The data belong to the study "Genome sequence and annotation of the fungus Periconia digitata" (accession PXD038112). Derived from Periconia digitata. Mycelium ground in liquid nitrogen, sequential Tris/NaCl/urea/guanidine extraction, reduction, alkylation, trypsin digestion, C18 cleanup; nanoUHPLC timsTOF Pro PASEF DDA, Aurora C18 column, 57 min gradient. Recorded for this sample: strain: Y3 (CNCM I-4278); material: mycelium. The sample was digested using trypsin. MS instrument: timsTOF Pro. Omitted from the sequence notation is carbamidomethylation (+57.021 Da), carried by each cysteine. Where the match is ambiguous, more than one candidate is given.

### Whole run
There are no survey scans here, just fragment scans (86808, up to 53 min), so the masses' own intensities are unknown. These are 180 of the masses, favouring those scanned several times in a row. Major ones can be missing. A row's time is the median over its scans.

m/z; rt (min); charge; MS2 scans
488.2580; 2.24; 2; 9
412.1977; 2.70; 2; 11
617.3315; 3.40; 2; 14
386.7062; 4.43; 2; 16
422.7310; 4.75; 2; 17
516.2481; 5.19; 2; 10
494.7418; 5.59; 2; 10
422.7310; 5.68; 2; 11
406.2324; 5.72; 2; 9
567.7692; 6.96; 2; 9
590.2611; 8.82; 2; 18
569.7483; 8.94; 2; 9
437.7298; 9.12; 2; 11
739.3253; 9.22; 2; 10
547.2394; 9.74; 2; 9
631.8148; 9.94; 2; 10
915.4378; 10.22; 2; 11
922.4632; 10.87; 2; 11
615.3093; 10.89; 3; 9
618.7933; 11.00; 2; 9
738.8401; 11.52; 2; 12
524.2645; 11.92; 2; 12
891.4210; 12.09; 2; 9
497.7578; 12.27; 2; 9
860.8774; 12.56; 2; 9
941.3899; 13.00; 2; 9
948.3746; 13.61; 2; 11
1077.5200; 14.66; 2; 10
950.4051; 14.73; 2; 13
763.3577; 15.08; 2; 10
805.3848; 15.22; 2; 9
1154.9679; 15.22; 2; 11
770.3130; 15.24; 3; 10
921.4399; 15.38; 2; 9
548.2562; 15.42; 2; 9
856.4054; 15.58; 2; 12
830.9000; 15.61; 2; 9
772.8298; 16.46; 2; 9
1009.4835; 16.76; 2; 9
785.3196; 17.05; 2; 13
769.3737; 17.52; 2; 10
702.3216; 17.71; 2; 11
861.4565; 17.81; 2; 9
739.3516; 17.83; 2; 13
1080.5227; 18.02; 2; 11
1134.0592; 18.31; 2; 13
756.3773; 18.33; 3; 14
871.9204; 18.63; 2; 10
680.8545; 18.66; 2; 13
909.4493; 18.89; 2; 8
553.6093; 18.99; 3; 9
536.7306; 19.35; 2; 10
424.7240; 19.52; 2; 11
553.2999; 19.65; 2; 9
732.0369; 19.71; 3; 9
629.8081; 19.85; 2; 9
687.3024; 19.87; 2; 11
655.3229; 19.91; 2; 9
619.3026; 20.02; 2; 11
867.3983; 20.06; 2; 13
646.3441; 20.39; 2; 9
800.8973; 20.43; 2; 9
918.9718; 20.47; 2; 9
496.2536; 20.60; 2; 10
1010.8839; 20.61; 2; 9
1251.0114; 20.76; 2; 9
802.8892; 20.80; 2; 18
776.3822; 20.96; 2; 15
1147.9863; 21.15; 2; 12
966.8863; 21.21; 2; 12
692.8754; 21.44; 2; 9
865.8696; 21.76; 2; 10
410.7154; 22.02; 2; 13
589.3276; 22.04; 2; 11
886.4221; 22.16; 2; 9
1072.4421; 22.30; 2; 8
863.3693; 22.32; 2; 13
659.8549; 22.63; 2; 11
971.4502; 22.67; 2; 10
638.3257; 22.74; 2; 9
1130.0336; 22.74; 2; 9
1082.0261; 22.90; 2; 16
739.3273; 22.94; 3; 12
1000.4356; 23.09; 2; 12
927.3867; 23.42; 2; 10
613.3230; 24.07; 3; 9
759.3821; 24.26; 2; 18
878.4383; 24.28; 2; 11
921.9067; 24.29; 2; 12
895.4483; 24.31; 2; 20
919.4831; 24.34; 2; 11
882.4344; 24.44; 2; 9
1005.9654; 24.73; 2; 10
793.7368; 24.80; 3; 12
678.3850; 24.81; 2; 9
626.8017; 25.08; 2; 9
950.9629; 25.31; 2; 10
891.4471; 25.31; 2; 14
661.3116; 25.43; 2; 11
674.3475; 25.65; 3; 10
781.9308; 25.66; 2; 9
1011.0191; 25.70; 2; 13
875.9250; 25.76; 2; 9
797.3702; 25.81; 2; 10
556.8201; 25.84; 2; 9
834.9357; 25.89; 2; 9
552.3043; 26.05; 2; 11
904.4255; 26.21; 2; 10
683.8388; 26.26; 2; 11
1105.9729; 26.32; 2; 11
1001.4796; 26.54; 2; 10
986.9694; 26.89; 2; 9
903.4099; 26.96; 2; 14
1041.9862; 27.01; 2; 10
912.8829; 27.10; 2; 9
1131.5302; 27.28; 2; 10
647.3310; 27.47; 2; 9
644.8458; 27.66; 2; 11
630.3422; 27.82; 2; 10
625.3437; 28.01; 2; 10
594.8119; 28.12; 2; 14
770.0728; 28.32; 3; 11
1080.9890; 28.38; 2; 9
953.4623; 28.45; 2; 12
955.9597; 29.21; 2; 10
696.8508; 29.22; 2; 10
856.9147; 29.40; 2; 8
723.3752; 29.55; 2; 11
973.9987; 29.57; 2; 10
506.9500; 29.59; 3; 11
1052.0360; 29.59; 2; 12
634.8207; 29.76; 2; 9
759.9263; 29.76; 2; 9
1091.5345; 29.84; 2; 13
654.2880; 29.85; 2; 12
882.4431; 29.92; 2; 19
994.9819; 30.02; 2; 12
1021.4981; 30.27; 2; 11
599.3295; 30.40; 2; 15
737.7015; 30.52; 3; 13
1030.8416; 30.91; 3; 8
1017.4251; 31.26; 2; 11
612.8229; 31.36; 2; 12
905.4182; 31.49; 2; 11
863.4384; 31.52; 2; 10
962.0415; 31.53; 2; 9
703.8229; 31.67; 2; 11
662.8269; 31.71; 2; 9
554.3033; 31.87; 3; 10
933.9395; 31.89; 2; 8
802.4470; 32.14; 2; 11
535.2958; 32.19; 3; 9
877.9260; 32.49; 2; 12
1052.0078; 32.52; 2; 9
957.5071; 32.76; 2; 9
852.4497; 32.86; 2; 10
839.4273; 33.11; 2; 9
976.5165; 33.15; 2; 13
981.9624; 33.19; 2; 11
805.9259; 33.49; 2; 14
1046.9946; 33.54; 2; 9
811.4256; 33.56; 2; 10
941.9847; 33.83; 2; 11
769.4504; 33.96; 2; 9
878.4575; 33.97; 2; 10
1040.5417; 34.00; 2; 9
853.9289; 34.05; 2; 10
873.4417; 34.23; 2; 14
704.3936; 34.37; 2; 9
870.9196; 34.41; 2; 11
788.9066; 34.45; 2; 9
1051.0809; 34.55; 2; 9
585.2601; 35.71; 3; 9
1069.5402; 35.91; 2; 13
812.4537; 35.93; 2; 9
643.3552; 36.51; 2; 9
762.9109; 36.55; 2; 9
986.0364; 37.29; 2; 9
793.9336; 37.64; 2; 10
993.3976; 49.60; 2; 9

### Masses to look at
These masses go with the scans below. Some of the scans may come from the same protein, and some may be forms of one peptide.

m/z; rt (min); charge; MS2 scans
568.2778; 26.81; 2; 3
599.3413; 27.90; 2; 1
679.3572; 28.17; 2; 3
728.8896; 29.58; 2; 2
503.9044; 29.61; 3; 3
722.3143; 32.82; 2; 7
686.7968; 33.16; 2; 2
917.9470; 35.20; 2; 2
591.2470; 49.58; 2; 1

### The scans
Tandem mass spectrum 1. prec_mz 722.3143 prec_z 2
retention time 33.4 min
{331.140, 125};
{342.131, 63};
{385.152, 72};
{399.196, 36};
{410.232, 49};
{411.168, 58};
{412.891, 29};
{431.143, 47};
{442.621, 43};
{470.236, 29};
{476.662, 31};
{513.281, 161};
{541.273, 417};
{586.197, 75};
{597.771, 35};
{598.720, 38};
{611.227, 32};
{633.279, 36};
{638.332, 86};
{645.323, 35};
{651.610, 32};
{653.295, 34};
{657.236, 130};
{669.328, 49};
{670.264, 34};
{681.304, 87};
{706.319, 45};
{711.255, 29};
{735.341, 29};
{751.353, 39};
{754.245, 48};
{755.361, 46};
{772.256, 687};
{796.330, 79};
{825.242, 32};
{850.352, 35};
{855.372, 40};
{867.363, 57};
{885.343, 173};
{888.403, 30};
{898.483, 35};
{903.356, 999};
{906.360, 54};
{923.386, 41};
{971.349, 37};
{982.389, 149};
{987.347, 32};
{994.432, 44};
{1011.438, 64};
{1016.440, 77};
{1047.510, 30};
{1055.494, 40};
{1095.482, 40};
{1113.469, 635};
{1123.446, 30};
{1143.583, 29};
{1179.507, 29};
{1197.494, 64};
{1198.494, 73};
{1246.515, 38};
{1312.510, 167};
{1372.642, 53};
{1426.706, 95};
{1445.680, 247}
Peak annotations:
m/z 903.356: y_8
m/z 1016.440: y_9
m/z 1113.469: y_10
m/z 331.140: b_3
m/z 541.273: b_5
m/z 638.332: b_6
m/z 1011.438: b_9
m/z 1197.494: b_11
m/z 1312.510: b_12
m/z 885.343: y_8-H2O
m/z 1095.482: y_10-H2O
m/z 411.168: b_4-NH3
m/z 735.341: b_7-H2O
m/z 994.432: b_9-NH3
m/z 1179.507: b_11-H2O
m/z 513.281: a_5
m/z 470.236: internal QMPL
m/z 586.197: internal PDEED
m/z 681.304: internal PLPDEE
m/z 1198.494: b_11 isotope
Best candidate: AQMPLPDEEDADL (99%)

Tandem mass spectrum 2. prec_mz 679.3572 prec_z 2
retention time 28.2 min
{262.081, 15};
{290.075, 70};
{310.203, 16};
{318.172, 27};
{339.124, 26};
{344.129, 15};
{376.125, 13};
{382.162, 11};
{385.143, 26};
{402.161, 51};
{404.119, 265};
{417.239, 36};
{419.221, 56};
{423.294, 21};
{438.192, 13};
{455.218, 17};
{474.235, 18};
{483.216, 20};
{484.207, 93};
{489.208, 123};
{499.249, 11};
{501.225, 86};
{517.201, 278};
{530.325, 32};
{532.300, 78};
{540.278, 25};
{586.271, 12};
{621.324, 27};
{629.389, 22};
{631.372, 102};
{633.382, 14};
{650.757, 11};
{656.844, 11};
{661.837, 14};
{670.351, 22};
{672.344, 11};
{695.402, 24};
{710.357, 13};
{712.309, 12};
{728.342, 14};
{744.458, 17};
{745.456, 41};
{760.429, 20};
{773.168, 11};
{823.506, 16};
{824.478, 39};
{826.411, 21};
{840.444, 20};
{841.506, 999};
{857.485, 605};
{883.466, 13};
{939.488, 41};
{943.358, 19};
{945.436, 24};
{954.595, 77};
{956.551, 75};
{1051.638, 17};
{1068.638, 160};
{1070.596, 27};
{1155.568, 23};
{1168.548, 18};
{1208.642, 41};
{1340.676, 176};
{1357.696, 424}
Peak annotations:
m/z 318.172: y_3
m/z 419.221: y_4
m/z 532.300: y_5
m/z 631.372: y_6
m/z 744.458: y_7
m/z 841.506: y_8
m/z 954.595: y_9
m/z 1068.638: y_10
m/z 290.075: b_2
m/z 404.119: b_3
m/z 517.201: b_4
m/z 826.411: b_7
m/z 939.488: b_8
m/z 823.506: y_8-H2O
m/z 824.478: y_8-NH3
m/z 262.081: a_2
m/z 376.125: a_3
m/z 489.208: a_4
m/z 670.351: precursor-H2O++
m/z 1357.696: precursor
m/z 423.294: internal IPIV
Best candidate: CENIPIVLTGNK (99%)

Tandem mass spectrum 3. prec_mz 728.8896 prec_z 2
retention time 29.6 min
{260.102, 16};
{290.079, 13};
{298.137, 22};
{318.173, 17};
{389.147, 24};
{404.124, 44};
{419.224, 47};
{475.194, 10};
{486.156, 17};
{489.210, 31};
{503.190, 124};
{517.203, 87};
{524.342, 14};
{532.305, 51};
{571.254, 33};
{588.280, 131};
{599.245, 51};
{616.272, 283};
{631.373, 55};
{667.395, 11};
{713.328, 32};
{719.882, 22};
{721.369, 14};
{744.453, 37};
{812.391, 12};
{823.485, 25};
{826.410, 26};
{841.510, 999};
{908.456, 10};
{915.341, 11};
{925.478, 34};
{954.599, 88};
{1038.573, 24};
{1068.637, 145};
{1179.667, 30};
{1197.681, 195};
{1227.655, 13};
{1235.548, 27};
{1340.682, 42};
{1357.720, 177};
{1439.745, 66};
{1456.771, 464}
Relative to scan 2, the neutral mass is about 99.06 Da heavier. Shared peaks include that scan's y_3, y_4, y_5, y_6, y_7, y_8, y_9 and y_10. Shifted by that mass: scan 2's b_2 to 389.147 (b_3 here), b_3 to 503.190 (b_4 here), b_4 to 616.272 (b_5 here), b_7 to 925.478 (b_8 here), b_8 to 1038.573 (b_9 here).
Peak annotations:
m/z 318.173: y_3
m/z 419.224: y_4
m/z 532.305: y_5
m/z 631.373: y_6
m/z 744.453: y_7
m/z 841.510: y_8
m/z 954.599: y_9
m/z 1068.637: y_10
m/z 1197.681: y_11
m/z 1357.720: y_12
m/z 260.102: b_2
m/z 389.147: b_3
m/z 503.190: b_4
m/z 616.272: b_5
m/z 713.328: b_6
m/z 826.410: b_7
m/z 925.478: b_8
m/z 1038.573: b_9
m/z 1179.667: y_11-H2O
m/z 1340.682: y_12-NH3
m/z 486.156: b_4-NH3
m/z 599.245: b_5-NH3
m/z 908.456: b_8-NH3
m/z 475.194: a_4
m/z 588.280: a_5
m/z 719.882: precursor-H2O++
m/z 1456.771: precursor
m/z 290.079: internal CE
m/z 404.124: internal CEN
m/z 517.203: internal CENI
m/z 524.342: internal PIVLT
Best candidate: VCENIPIVLTGNK (99%)

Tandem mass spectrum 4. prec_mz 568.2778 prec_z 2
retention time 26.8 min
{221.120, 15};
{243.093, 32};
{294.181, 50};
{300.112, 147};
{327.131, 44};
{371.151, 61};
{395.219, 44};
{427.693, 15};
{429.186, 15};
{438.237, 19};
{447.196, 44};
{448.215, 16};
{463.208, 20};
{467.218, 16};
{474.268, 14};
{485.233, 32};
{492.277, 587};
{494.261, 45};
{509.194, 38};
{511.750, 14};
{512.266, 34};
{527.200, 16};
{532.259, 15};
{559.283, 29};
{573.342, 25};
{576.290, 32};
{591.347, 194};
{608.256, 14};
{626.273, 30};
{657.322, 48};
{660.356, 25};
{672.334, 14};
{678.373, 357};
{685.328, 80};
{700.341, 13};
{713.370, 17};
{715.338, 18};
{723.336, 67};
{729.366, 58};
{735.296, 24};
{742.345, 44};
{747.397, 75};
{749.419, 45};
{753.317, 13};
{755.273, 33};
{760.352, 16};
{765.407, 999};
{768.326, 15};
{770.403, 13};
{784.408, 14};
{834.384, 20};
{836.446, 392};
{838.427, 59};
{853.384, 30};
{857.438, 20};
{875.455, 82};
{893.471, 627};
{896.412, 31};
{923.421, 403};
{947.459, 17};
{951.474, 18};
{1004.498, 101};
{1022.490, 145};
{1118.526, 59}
Peak annotations:
m/z 294.181: y_2
m/z 395.219: y_3
m/z 492.277: y_4
m/z 591.347: y_5
m/z 678.373: y_6
m/z 765.407: y_7
m/z 836.446: y_8
m/z 893.471: y_9
m/z 1022.490: y_10
m/z 511.750: y_10++
m/z 243.093: b_2
m/z 300.112: b_3
m/z 371.151: b_4
m/z 474.268: y_4-H2O
m/z 573.342: y_5-H2O
m/z 660.356: y_6-H2O
m/z 747.397: y_7-H2O
m/z 875.455: y_9-H2O
m/z 438.237: y_9-H2O++
m/z 1004.498: y_10-H2O
m/z 527.200: b_6-H2O
m/z 626.273: b_7-H2O
m/z 723.336: b_8-H2O
m/z 559.283: precursor-H2O++
Best candidate: [Acetyl]-AEGASSVPTFK (99%)

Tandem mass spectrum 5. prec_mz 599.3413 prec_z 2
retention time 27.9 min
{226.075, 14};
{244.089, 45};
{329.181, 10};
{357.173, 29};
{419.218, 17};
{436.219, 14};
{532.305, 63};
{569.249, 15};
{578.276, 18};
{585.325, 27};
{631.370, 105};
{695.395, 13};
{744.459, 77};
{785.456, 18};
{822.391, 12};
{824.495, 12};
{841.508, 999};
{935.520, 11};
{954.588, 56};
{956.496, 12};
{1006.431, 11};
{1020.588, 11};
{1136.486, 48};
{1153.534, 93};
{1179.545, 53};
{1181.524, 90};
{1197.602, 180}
Relative to scan 2, the neutral mass is about 160.03 Da lighter. Recurring here: that scan's y_4, y_5, y_6, y_7, y_8 and y_9. Moved by the same mass: that scan's b_3 to 244.089 (b_2 here), b_4 to 357.173 (b_3 here).
Peak annotations:
m/z 419.218: y_4
m/z 532.305: y_5
m/z 631.370: y_6
m/z 744.459: y_7
m/z 841.508: y_8
m/z 954.588: y_9
m/z 244.089: b_2
m/z 357.173: b_3
m/z 824.495: y_8-NH3
m/z 436.219: b_4-H2O
m/z 329.181: a_3
Best candidate: ENIPIVLTGNK (99%)

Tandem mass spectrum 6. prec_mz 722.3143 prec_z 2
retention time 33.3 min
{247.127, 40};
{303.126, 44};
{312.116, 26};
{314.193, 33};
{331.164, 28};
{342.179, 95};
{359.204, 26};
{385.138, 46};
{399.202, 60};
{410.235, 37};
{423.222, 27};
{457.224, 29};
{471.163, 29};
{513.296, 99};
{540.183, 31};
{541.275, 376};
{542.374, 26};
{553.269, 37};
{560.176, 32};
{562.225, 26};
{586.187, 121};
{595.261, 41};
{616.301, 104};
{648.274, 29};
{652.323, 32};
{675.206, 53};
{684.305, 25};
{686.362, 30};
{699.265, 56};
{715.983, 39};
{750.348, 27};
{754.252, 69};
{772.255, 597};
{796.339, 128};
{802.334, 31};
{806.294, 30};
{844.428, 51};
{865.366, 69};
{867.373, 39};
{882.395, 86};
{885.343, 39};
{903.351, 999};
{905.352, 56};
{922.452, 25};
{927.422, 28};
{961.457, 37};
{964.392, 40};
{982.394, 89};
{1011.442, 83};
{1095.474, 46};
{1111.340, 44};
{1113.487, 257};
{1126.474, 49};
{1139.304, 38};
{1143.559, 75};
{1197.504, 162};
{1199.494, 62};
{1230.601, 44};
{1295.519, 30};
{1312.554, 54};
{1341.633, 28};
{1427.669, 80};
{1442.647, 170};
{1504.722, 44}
The same precursor as scan 1 and at about the same time. The peaks in common include that scan's b_5, b_9, b_11, y_8 and y_10.
Peak annotations:
m/z 247.127: y_2
m/z 562.225: y_5
m/z 806.294: y_7
m/z 903.351: y_8
m/z 1113.487: y_10
m/z 541.275: b_5
m/z 882.395: b_8
m/z 1011.442: b_9
m/z 1126.474: b_10
m/z 1197.504: b_11
m/z 885.343: y_8-H2O
m/z 1095.474: y_10-H2O
m/z 865.366: b_8-NH3
m/z 1295.519: b_12-NH3
m/z 342.179: internal MPL
m/z 423.222: internal PLPD
Best candidate: AQMPLPDEEDADL (99%)

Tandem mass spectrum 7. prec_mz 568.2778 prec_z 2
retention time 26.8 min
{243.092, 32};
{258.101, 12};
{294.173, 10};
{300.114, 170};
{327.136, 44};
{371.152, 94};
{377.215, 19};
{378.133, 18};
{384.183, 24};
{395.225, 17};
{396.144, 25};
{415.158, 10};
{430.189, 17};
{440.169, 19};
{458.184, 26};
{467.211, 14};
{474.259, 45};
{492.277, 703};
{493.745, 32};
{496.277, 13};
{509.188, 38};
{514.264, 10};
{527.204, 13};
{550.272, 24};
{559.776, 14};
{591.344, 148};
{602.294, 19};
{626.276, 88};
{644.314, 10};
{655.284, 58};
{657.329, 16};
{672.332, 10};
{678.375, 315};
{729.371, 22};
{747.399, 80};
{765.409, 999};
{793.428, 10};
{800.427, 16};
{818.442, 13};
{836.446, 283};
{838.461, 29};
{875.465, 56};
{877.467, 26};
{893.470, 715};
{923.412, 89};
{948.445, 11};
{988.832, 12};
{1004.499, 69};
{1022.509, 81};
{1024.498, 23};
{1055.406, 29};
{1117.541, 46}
Same precursor as scan 4 and at about the same time. Shared peaks include scan 4's y_3, y_4, y_5, y_6, y_7, y_8, y_9 and y_10.
Peak annotations:
m/z 395.225: y_3
m/z 492.277: y_4
m/z 591.344: y_5
m/z 678.375: y_6
m/z 765.409: y_7
m/z 836.446: y_8
m/z 893.470: y_9
m/z 1022.509: y_10
m/z 243.092: b_2
m/z 300.114: b_3
m/z 371.152: b_4
m/z 458.184: b_5
m/z 377.215: y_3-H2O
m/z 747.399: y_7-H2O
m/z 818.442: y_8-H2O
m/z 1004.499: y_10-H2O
m/z 440.169: b_5-H2O
m/z 527.204: b_6-H2O
m/z 626.276: b_7-H2O
m/z 430.189: a_5
Best candidate: [Acetyl]-AEGASSVPTFK (99%)

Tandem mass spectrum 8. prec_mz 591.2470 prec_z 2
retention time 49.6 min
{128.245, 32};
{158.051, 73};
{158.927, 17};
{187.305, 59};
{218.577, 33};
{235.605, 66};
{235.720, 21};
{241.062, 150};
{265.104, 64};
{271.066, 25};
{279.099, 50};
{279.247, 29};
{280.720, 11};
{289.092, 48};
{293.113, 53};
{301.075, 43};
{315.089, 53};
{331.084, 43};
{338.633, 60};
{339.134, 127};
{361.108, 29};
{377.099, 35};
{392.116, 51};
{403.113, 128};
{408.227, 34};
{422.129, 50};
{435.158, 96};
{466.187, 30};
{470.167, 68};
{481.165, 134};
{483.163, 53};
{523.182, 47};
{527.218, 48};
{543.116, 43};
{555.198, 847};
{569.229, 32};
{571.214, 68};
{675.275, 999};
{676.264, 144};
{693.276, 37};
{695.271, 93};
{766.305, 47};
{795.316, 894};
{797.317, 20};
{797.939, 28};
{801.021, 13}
Peak annotations: none
Best candidate: not identified

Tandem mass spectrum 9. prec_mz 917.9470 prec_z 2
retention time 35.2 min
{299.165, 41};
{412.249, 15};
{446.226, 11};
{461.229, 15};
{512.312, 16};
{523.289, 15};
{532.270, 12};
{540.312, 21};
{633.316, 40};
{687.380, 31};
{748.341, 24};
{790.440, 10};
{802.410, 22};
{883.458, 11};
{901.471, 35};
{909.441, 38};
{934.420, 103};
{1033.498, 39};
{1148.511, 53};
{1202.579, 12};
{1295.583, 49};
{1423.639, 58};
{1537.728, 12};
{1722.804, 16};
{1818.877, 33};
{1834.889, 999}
Peak annotations:
m/z 461.229: y_4
m/z 532.270: y_5
m/z 633.316: y_6
m/z 748.341: y_7
m/z 934.420: y_8
m/z 1033.498: y_9
m/z 1148.511: y_10
m/z 1295.583: y_11
m/z 1423.639: y_12
m/z 299.165: b_3
m/z 412.249: b_4
m/z 540.312: b_5
m/z 687.380: b_6
m/z 802.410: b_7
m/z 901.471: b_8
m/z 1202.579: b_10
m/z 523.289: b_5-NH3
m/z 883.458: b_8-H2O
m/z 512.312: a_5
m/z 909.441: precursor-NH3++
m/z 1834.889: precursor
Best candidate: LGQIQFDVWDTAGQEK (99%)

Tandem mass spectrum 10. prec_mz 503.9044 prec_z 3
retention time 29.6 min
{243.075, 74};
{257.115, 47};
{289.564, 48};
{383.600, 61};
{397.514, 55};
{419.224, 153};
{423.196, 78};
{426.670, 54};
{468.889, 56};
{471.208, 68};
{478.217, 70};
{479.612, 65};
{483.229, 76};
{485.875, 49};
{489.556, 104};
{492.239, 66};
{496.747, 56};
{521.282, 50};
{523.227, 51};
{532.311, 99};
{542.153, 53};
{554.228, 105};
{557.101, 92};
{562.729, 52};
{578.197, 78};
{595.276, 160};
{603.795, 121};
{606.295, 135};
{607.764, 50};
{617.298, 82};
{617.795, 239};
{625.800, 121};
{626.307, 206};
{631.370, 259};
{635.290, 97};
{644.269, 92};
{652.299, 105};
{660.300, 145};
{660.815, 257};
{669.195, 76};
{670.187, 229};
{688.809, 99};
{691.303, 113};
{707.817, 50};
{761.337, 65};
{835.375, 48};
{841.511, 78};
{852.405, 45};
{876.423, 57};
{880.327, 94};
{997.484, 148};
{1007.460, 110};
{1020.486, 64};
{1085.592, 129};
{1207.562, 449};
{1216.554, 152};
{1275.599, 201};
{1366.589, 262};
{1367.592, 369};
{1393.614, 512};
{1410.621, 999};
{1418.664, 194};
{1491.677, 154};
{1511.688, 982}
Relative to scan 3, the neutral mass is about 52.93 Da heavier. Shared peaks include scan 3's y_4, y_5, y_6 and y_8. Moved by the same mass: scan 3's y_12 to 1410.621.
Peak annotations:
m/z 419.224: y_4
m/z 532.311: y_5
m/z 631.370: y_6
m/z 841.511: y_8
m/z 625.800: y_11++
m/z 1410.621: y_12
Best candidate: VCENIPIVLTGNK, carrying an iron(III) ion in place of three protons (+52.911 Da) at an undetermined site (90%)

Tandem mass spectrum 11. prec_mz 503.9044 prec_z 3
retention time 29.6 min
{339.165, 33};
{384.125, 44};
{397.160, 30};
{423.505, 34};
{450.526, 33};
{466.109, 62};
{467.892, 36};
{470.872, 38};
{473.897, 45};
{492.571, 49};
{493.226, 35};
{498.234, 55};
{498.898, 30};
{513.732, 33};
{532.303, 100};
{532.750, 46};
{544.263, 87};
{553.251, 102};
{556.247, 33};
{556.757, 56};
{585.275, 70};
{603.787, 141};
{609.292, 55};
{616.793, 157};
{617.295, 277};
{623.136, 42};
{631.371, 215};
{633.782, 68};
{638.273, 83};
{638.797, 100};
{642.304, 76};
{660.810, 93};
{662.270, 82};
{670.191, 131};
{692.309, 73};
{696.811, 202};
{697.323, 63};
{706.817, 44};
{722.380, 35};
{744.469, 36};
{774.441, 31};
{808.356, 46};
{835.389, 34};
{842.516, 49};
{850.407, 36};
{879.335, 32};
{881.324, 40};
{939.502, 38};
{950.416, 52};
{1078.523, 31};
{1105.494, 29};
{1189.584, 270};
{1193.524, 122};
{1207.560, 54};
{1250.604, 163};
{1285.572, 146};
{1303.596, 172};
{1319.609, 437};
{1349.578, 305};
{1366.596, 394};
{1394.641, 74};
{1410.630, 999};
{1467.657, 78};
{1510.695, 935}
Peak annotations: none
Best candidate: unidentified

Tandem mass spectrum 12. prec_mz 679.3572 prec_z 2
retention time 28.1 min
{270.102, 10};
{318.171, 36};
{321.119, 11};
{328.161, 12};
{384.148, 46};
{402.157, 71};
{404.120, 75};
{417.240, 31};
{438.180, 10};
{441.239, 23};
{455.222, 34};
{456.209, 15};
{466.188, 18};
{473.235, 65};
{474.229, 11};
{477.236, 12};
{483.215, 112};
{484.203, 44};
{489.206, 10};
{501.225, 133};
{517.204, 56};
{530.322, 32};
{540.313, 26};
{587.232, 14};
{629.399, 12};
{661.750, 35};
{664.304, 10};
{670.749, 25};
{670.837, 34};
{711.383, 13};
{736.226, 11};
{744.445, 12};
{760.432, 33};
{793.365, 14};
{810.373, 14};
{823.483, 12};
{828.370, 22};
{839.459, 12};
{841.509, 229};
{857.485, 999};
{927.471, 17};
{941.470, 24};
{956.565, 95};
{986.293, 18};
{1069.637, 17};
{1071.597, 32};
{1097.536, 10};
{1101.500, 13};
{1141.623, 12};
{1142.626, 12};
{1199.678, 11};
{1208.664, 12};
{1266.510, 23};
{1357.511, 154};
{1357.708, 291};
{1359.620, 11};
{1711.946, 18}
The same neutral mass and time as scan 2, whose b_3, b_4, y_3, y_7 and y_8 are here too. So this is probably the same peptide, though this scan can't settle it alone.
Peak annotations: none
Best candidate: unknown

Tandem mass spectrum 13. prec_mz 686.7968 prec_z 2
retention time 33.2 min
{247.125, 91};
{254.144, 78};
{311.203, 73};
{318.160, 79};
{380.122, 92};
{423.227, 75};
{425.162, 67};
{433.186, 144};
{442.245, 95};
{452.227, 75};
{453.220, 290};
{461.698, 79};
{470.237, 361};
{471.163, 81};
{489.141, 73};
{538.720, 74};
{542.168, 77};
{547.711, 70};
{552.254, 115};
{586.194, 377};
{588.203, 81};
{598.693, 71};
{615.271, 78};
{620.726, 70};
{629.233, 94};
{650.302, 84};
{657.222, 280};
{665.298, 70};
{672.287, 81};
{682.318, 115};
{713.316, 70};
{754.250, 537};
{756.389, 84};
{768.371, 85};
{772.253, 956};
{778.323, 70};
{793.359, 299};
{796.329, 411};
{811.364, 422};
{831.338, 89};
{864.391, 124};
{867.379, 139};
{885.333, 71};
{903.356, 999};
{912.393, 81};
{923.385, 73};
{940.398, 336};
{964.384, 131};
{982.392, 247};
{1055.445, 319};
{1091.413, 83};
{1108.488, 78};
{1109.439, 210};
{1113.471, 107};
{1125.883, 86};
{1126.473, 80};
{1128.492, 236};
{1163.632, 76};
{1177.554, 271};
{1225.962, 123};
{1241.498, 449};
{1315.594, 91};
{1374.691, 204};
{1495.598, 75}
Relative to scan 1, this peptide measures about 71.04 Da lighter. Recurring here: that scan's y_8 and y_10. Shifted by that mass: scan 1's b_5 to 470.237 (b_4 here), b_9 to 940.398 (b_8 here), b_11 to 1126.473 (b_10 here), b_12 to 1241.498 (b_11 here).
Peak annotations:
m/z 247.125: y_2
m/z 318.160: y_3
m/z 433.186: y_4
m/z 903.356: y_8
m/z 1113.471: y_10
m/z 470.237: b_4
m/z 682.318: b_6
m/z 811.364: b_7
m/z 940.398: b_8
m/z 1055.445: b_9
m/z 1126.473: b_10
m/z 1241.498: b_11
m/z 885.333: y_8-H2O
m/z 452.227: b_4-H2O
m/z 453.220: b_4-NH3
m/z 665.298: b_6-NH3
m/z 793.359: b_7-H2O
m/z 923.385: b_8-NH3
m/z 1109.439: b_10-NH3
m/z 442.245: a_4
m/z 489.141: internal DEED
m/z 586.194: internal PDEED
Best candidate: QMPLPDEEDADL (99%)

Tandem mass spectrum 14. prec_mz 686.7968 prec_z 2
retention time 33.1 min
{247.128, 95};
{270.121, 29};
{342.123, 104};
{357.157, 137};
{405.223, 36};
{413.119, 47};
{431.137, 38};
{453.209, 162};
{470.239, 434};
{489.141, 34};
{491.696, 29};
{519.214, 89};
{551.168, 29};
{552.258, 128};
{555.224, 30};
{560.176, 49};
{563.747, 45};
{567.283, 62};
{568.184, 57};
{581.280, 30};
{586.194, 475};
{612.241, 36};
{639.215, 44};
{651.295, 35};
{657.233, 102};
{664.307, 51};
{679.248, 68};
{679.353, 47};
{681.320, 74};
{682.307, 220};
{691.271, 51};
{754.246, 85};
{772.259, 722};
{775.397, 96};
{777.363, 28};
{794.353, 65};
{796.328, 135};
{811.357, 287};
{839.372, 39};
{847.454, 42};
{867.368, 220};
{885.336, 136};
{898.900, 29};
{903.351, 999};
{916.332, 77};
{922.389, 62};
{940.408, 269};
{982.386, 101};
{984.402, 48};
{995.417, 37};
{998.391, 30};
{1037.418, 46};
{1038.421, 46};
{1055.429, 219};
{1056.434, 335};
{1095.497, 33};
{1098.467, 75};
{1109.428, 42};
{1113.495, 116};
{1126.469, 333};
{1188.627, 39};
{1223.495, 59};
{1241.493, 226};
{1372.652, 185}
The same precursor as scan 13 and at about the same time. Recurring here: scan 13's b_7, b_8, b_9, b_10, b_11, y_2, y_8 and y_10.
Peak annotations:
m/z 247.128: y_2
m/z 691.271: y_6
m/z 903.351: y_8
m/z 1113.495: y_10
m/z 357.157: b_3
m/z 470.239: b_4
m/z 567.283: b_5
m/z 682.307: b_6
m/z 811.357: b_7
m/z 940.408: b_8
m/z 1055.429: b_9
m/z 1126.469: b_10
m/z 1241.493: b_11
m/z 885.336: y_8-H2O
m/z 1095.497: y_10-H2O
m/z 453.209: b_4-NH3
m/z 664.307: b_6-H2O
m/z 922.389: b_8-H2O
m/z 1037.418: b_9-H2O
m/z 1038.421: b_9-NH3
m/z 1109.428: b_10-NH3
m/z 1223.495: b_11-H2O
m/z 1098.467: a_10
m/z 431.137: internal EDAD
m/z 489.141: internal DEED
m/z 586.194: internal PDEED
m/z 657.233: internal PDEEDA
Best candidate: QMPLPDEEDADL (99%)

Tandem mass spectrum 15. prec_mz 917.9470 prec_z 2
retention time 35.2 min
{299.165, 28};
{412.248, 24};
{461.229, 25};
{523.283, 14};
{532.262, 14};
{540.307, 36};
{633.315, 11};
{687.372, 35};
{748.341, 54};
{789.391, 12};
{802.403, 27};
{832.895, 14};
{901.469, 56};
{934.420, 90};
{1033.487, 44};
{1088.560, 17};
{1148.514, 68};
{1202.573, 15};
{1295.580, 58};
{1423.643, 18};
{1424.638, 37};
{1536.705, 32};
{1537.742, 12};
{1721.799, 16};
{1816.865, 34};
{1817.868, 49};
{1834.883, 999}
The same precursor as scan 9 and at about the same time. Shared peaks include that scan's y_5, y_6, y_7, y_8, y_9, y_10, y_11 and y_12.
Peak annotations:
m/z 461.229: y_4
m/z 532.262: y_5
m/z 633.315: y_6
m/z 748.341: y_7
m/z 934.420: y_8
m/z 1033.487: y_9
m/z 1148.514: y_10
m/z 1295.580: y_11
m/z 1423.643: y_12
m/z 832.895: y_14++
m/z 1721.799: y_15
m/z 299.165: b_3
m/z 412.248: b_4
m/z 540.307: b_5
m/z 687.372: b_6
m/z 802.403: b_7
m/z 901.469: b_8
m/z 1202.573: b_10
m/z 523.283: b_5-NH3
m/z 1834.883: precursor
Best candidate: LGQIQFDVWDTAGQEK (99%)

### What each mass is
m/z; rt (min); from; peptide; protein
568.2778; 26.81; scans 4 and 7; [Acetyl]-AEGASSVPTFK; GTP-binding nuclear protein (A0A9W4URA1)
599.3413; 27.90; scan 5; ENIPIVLTGNK; GTP-binding nuclear protein (A0A9W4URA1)
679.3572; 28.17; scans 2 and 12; CENIPIVLTGNK; GTP-binding nuclear protein (A0A9W4URA1)
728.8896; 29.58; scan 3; VCENIPIVLTGNK; GTP-binding nuclear protein (A0A9W4URA1)
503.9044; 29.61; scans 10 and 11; VCENIPIVLTGNK with an iron(III) ion in place of three protons (+52.911 Da); the site is not settled; GTP-binding nuclear protein (A0A9W4URA1)
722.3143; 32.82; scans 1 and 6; AQMPLPDEEDADL; GTP-binding nuclear protein (A0A9W4URA1)
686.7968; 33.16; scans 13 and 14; QMPLPDEEDADL; GTP-binding nuclear protein (A0A9W4URA1)
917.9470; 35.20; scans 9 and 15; LGQIQFDVWDTAGQEK; GTP-binding nuclear protein (A0A9W4URA1)
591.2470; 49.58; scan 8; not assigned; -

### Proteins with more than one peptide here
- Scans 1, 2, 3, 4, 5, 6, 7, 9, 10, 13, 14 and 15: 7 peptides of GTP-binding nuclear protein (PDIGIT_LOCUS12850, A0A9W4URA1). These scans cover residues 2-12, 56-71, 111-123 and 205-217 of its 217 residues.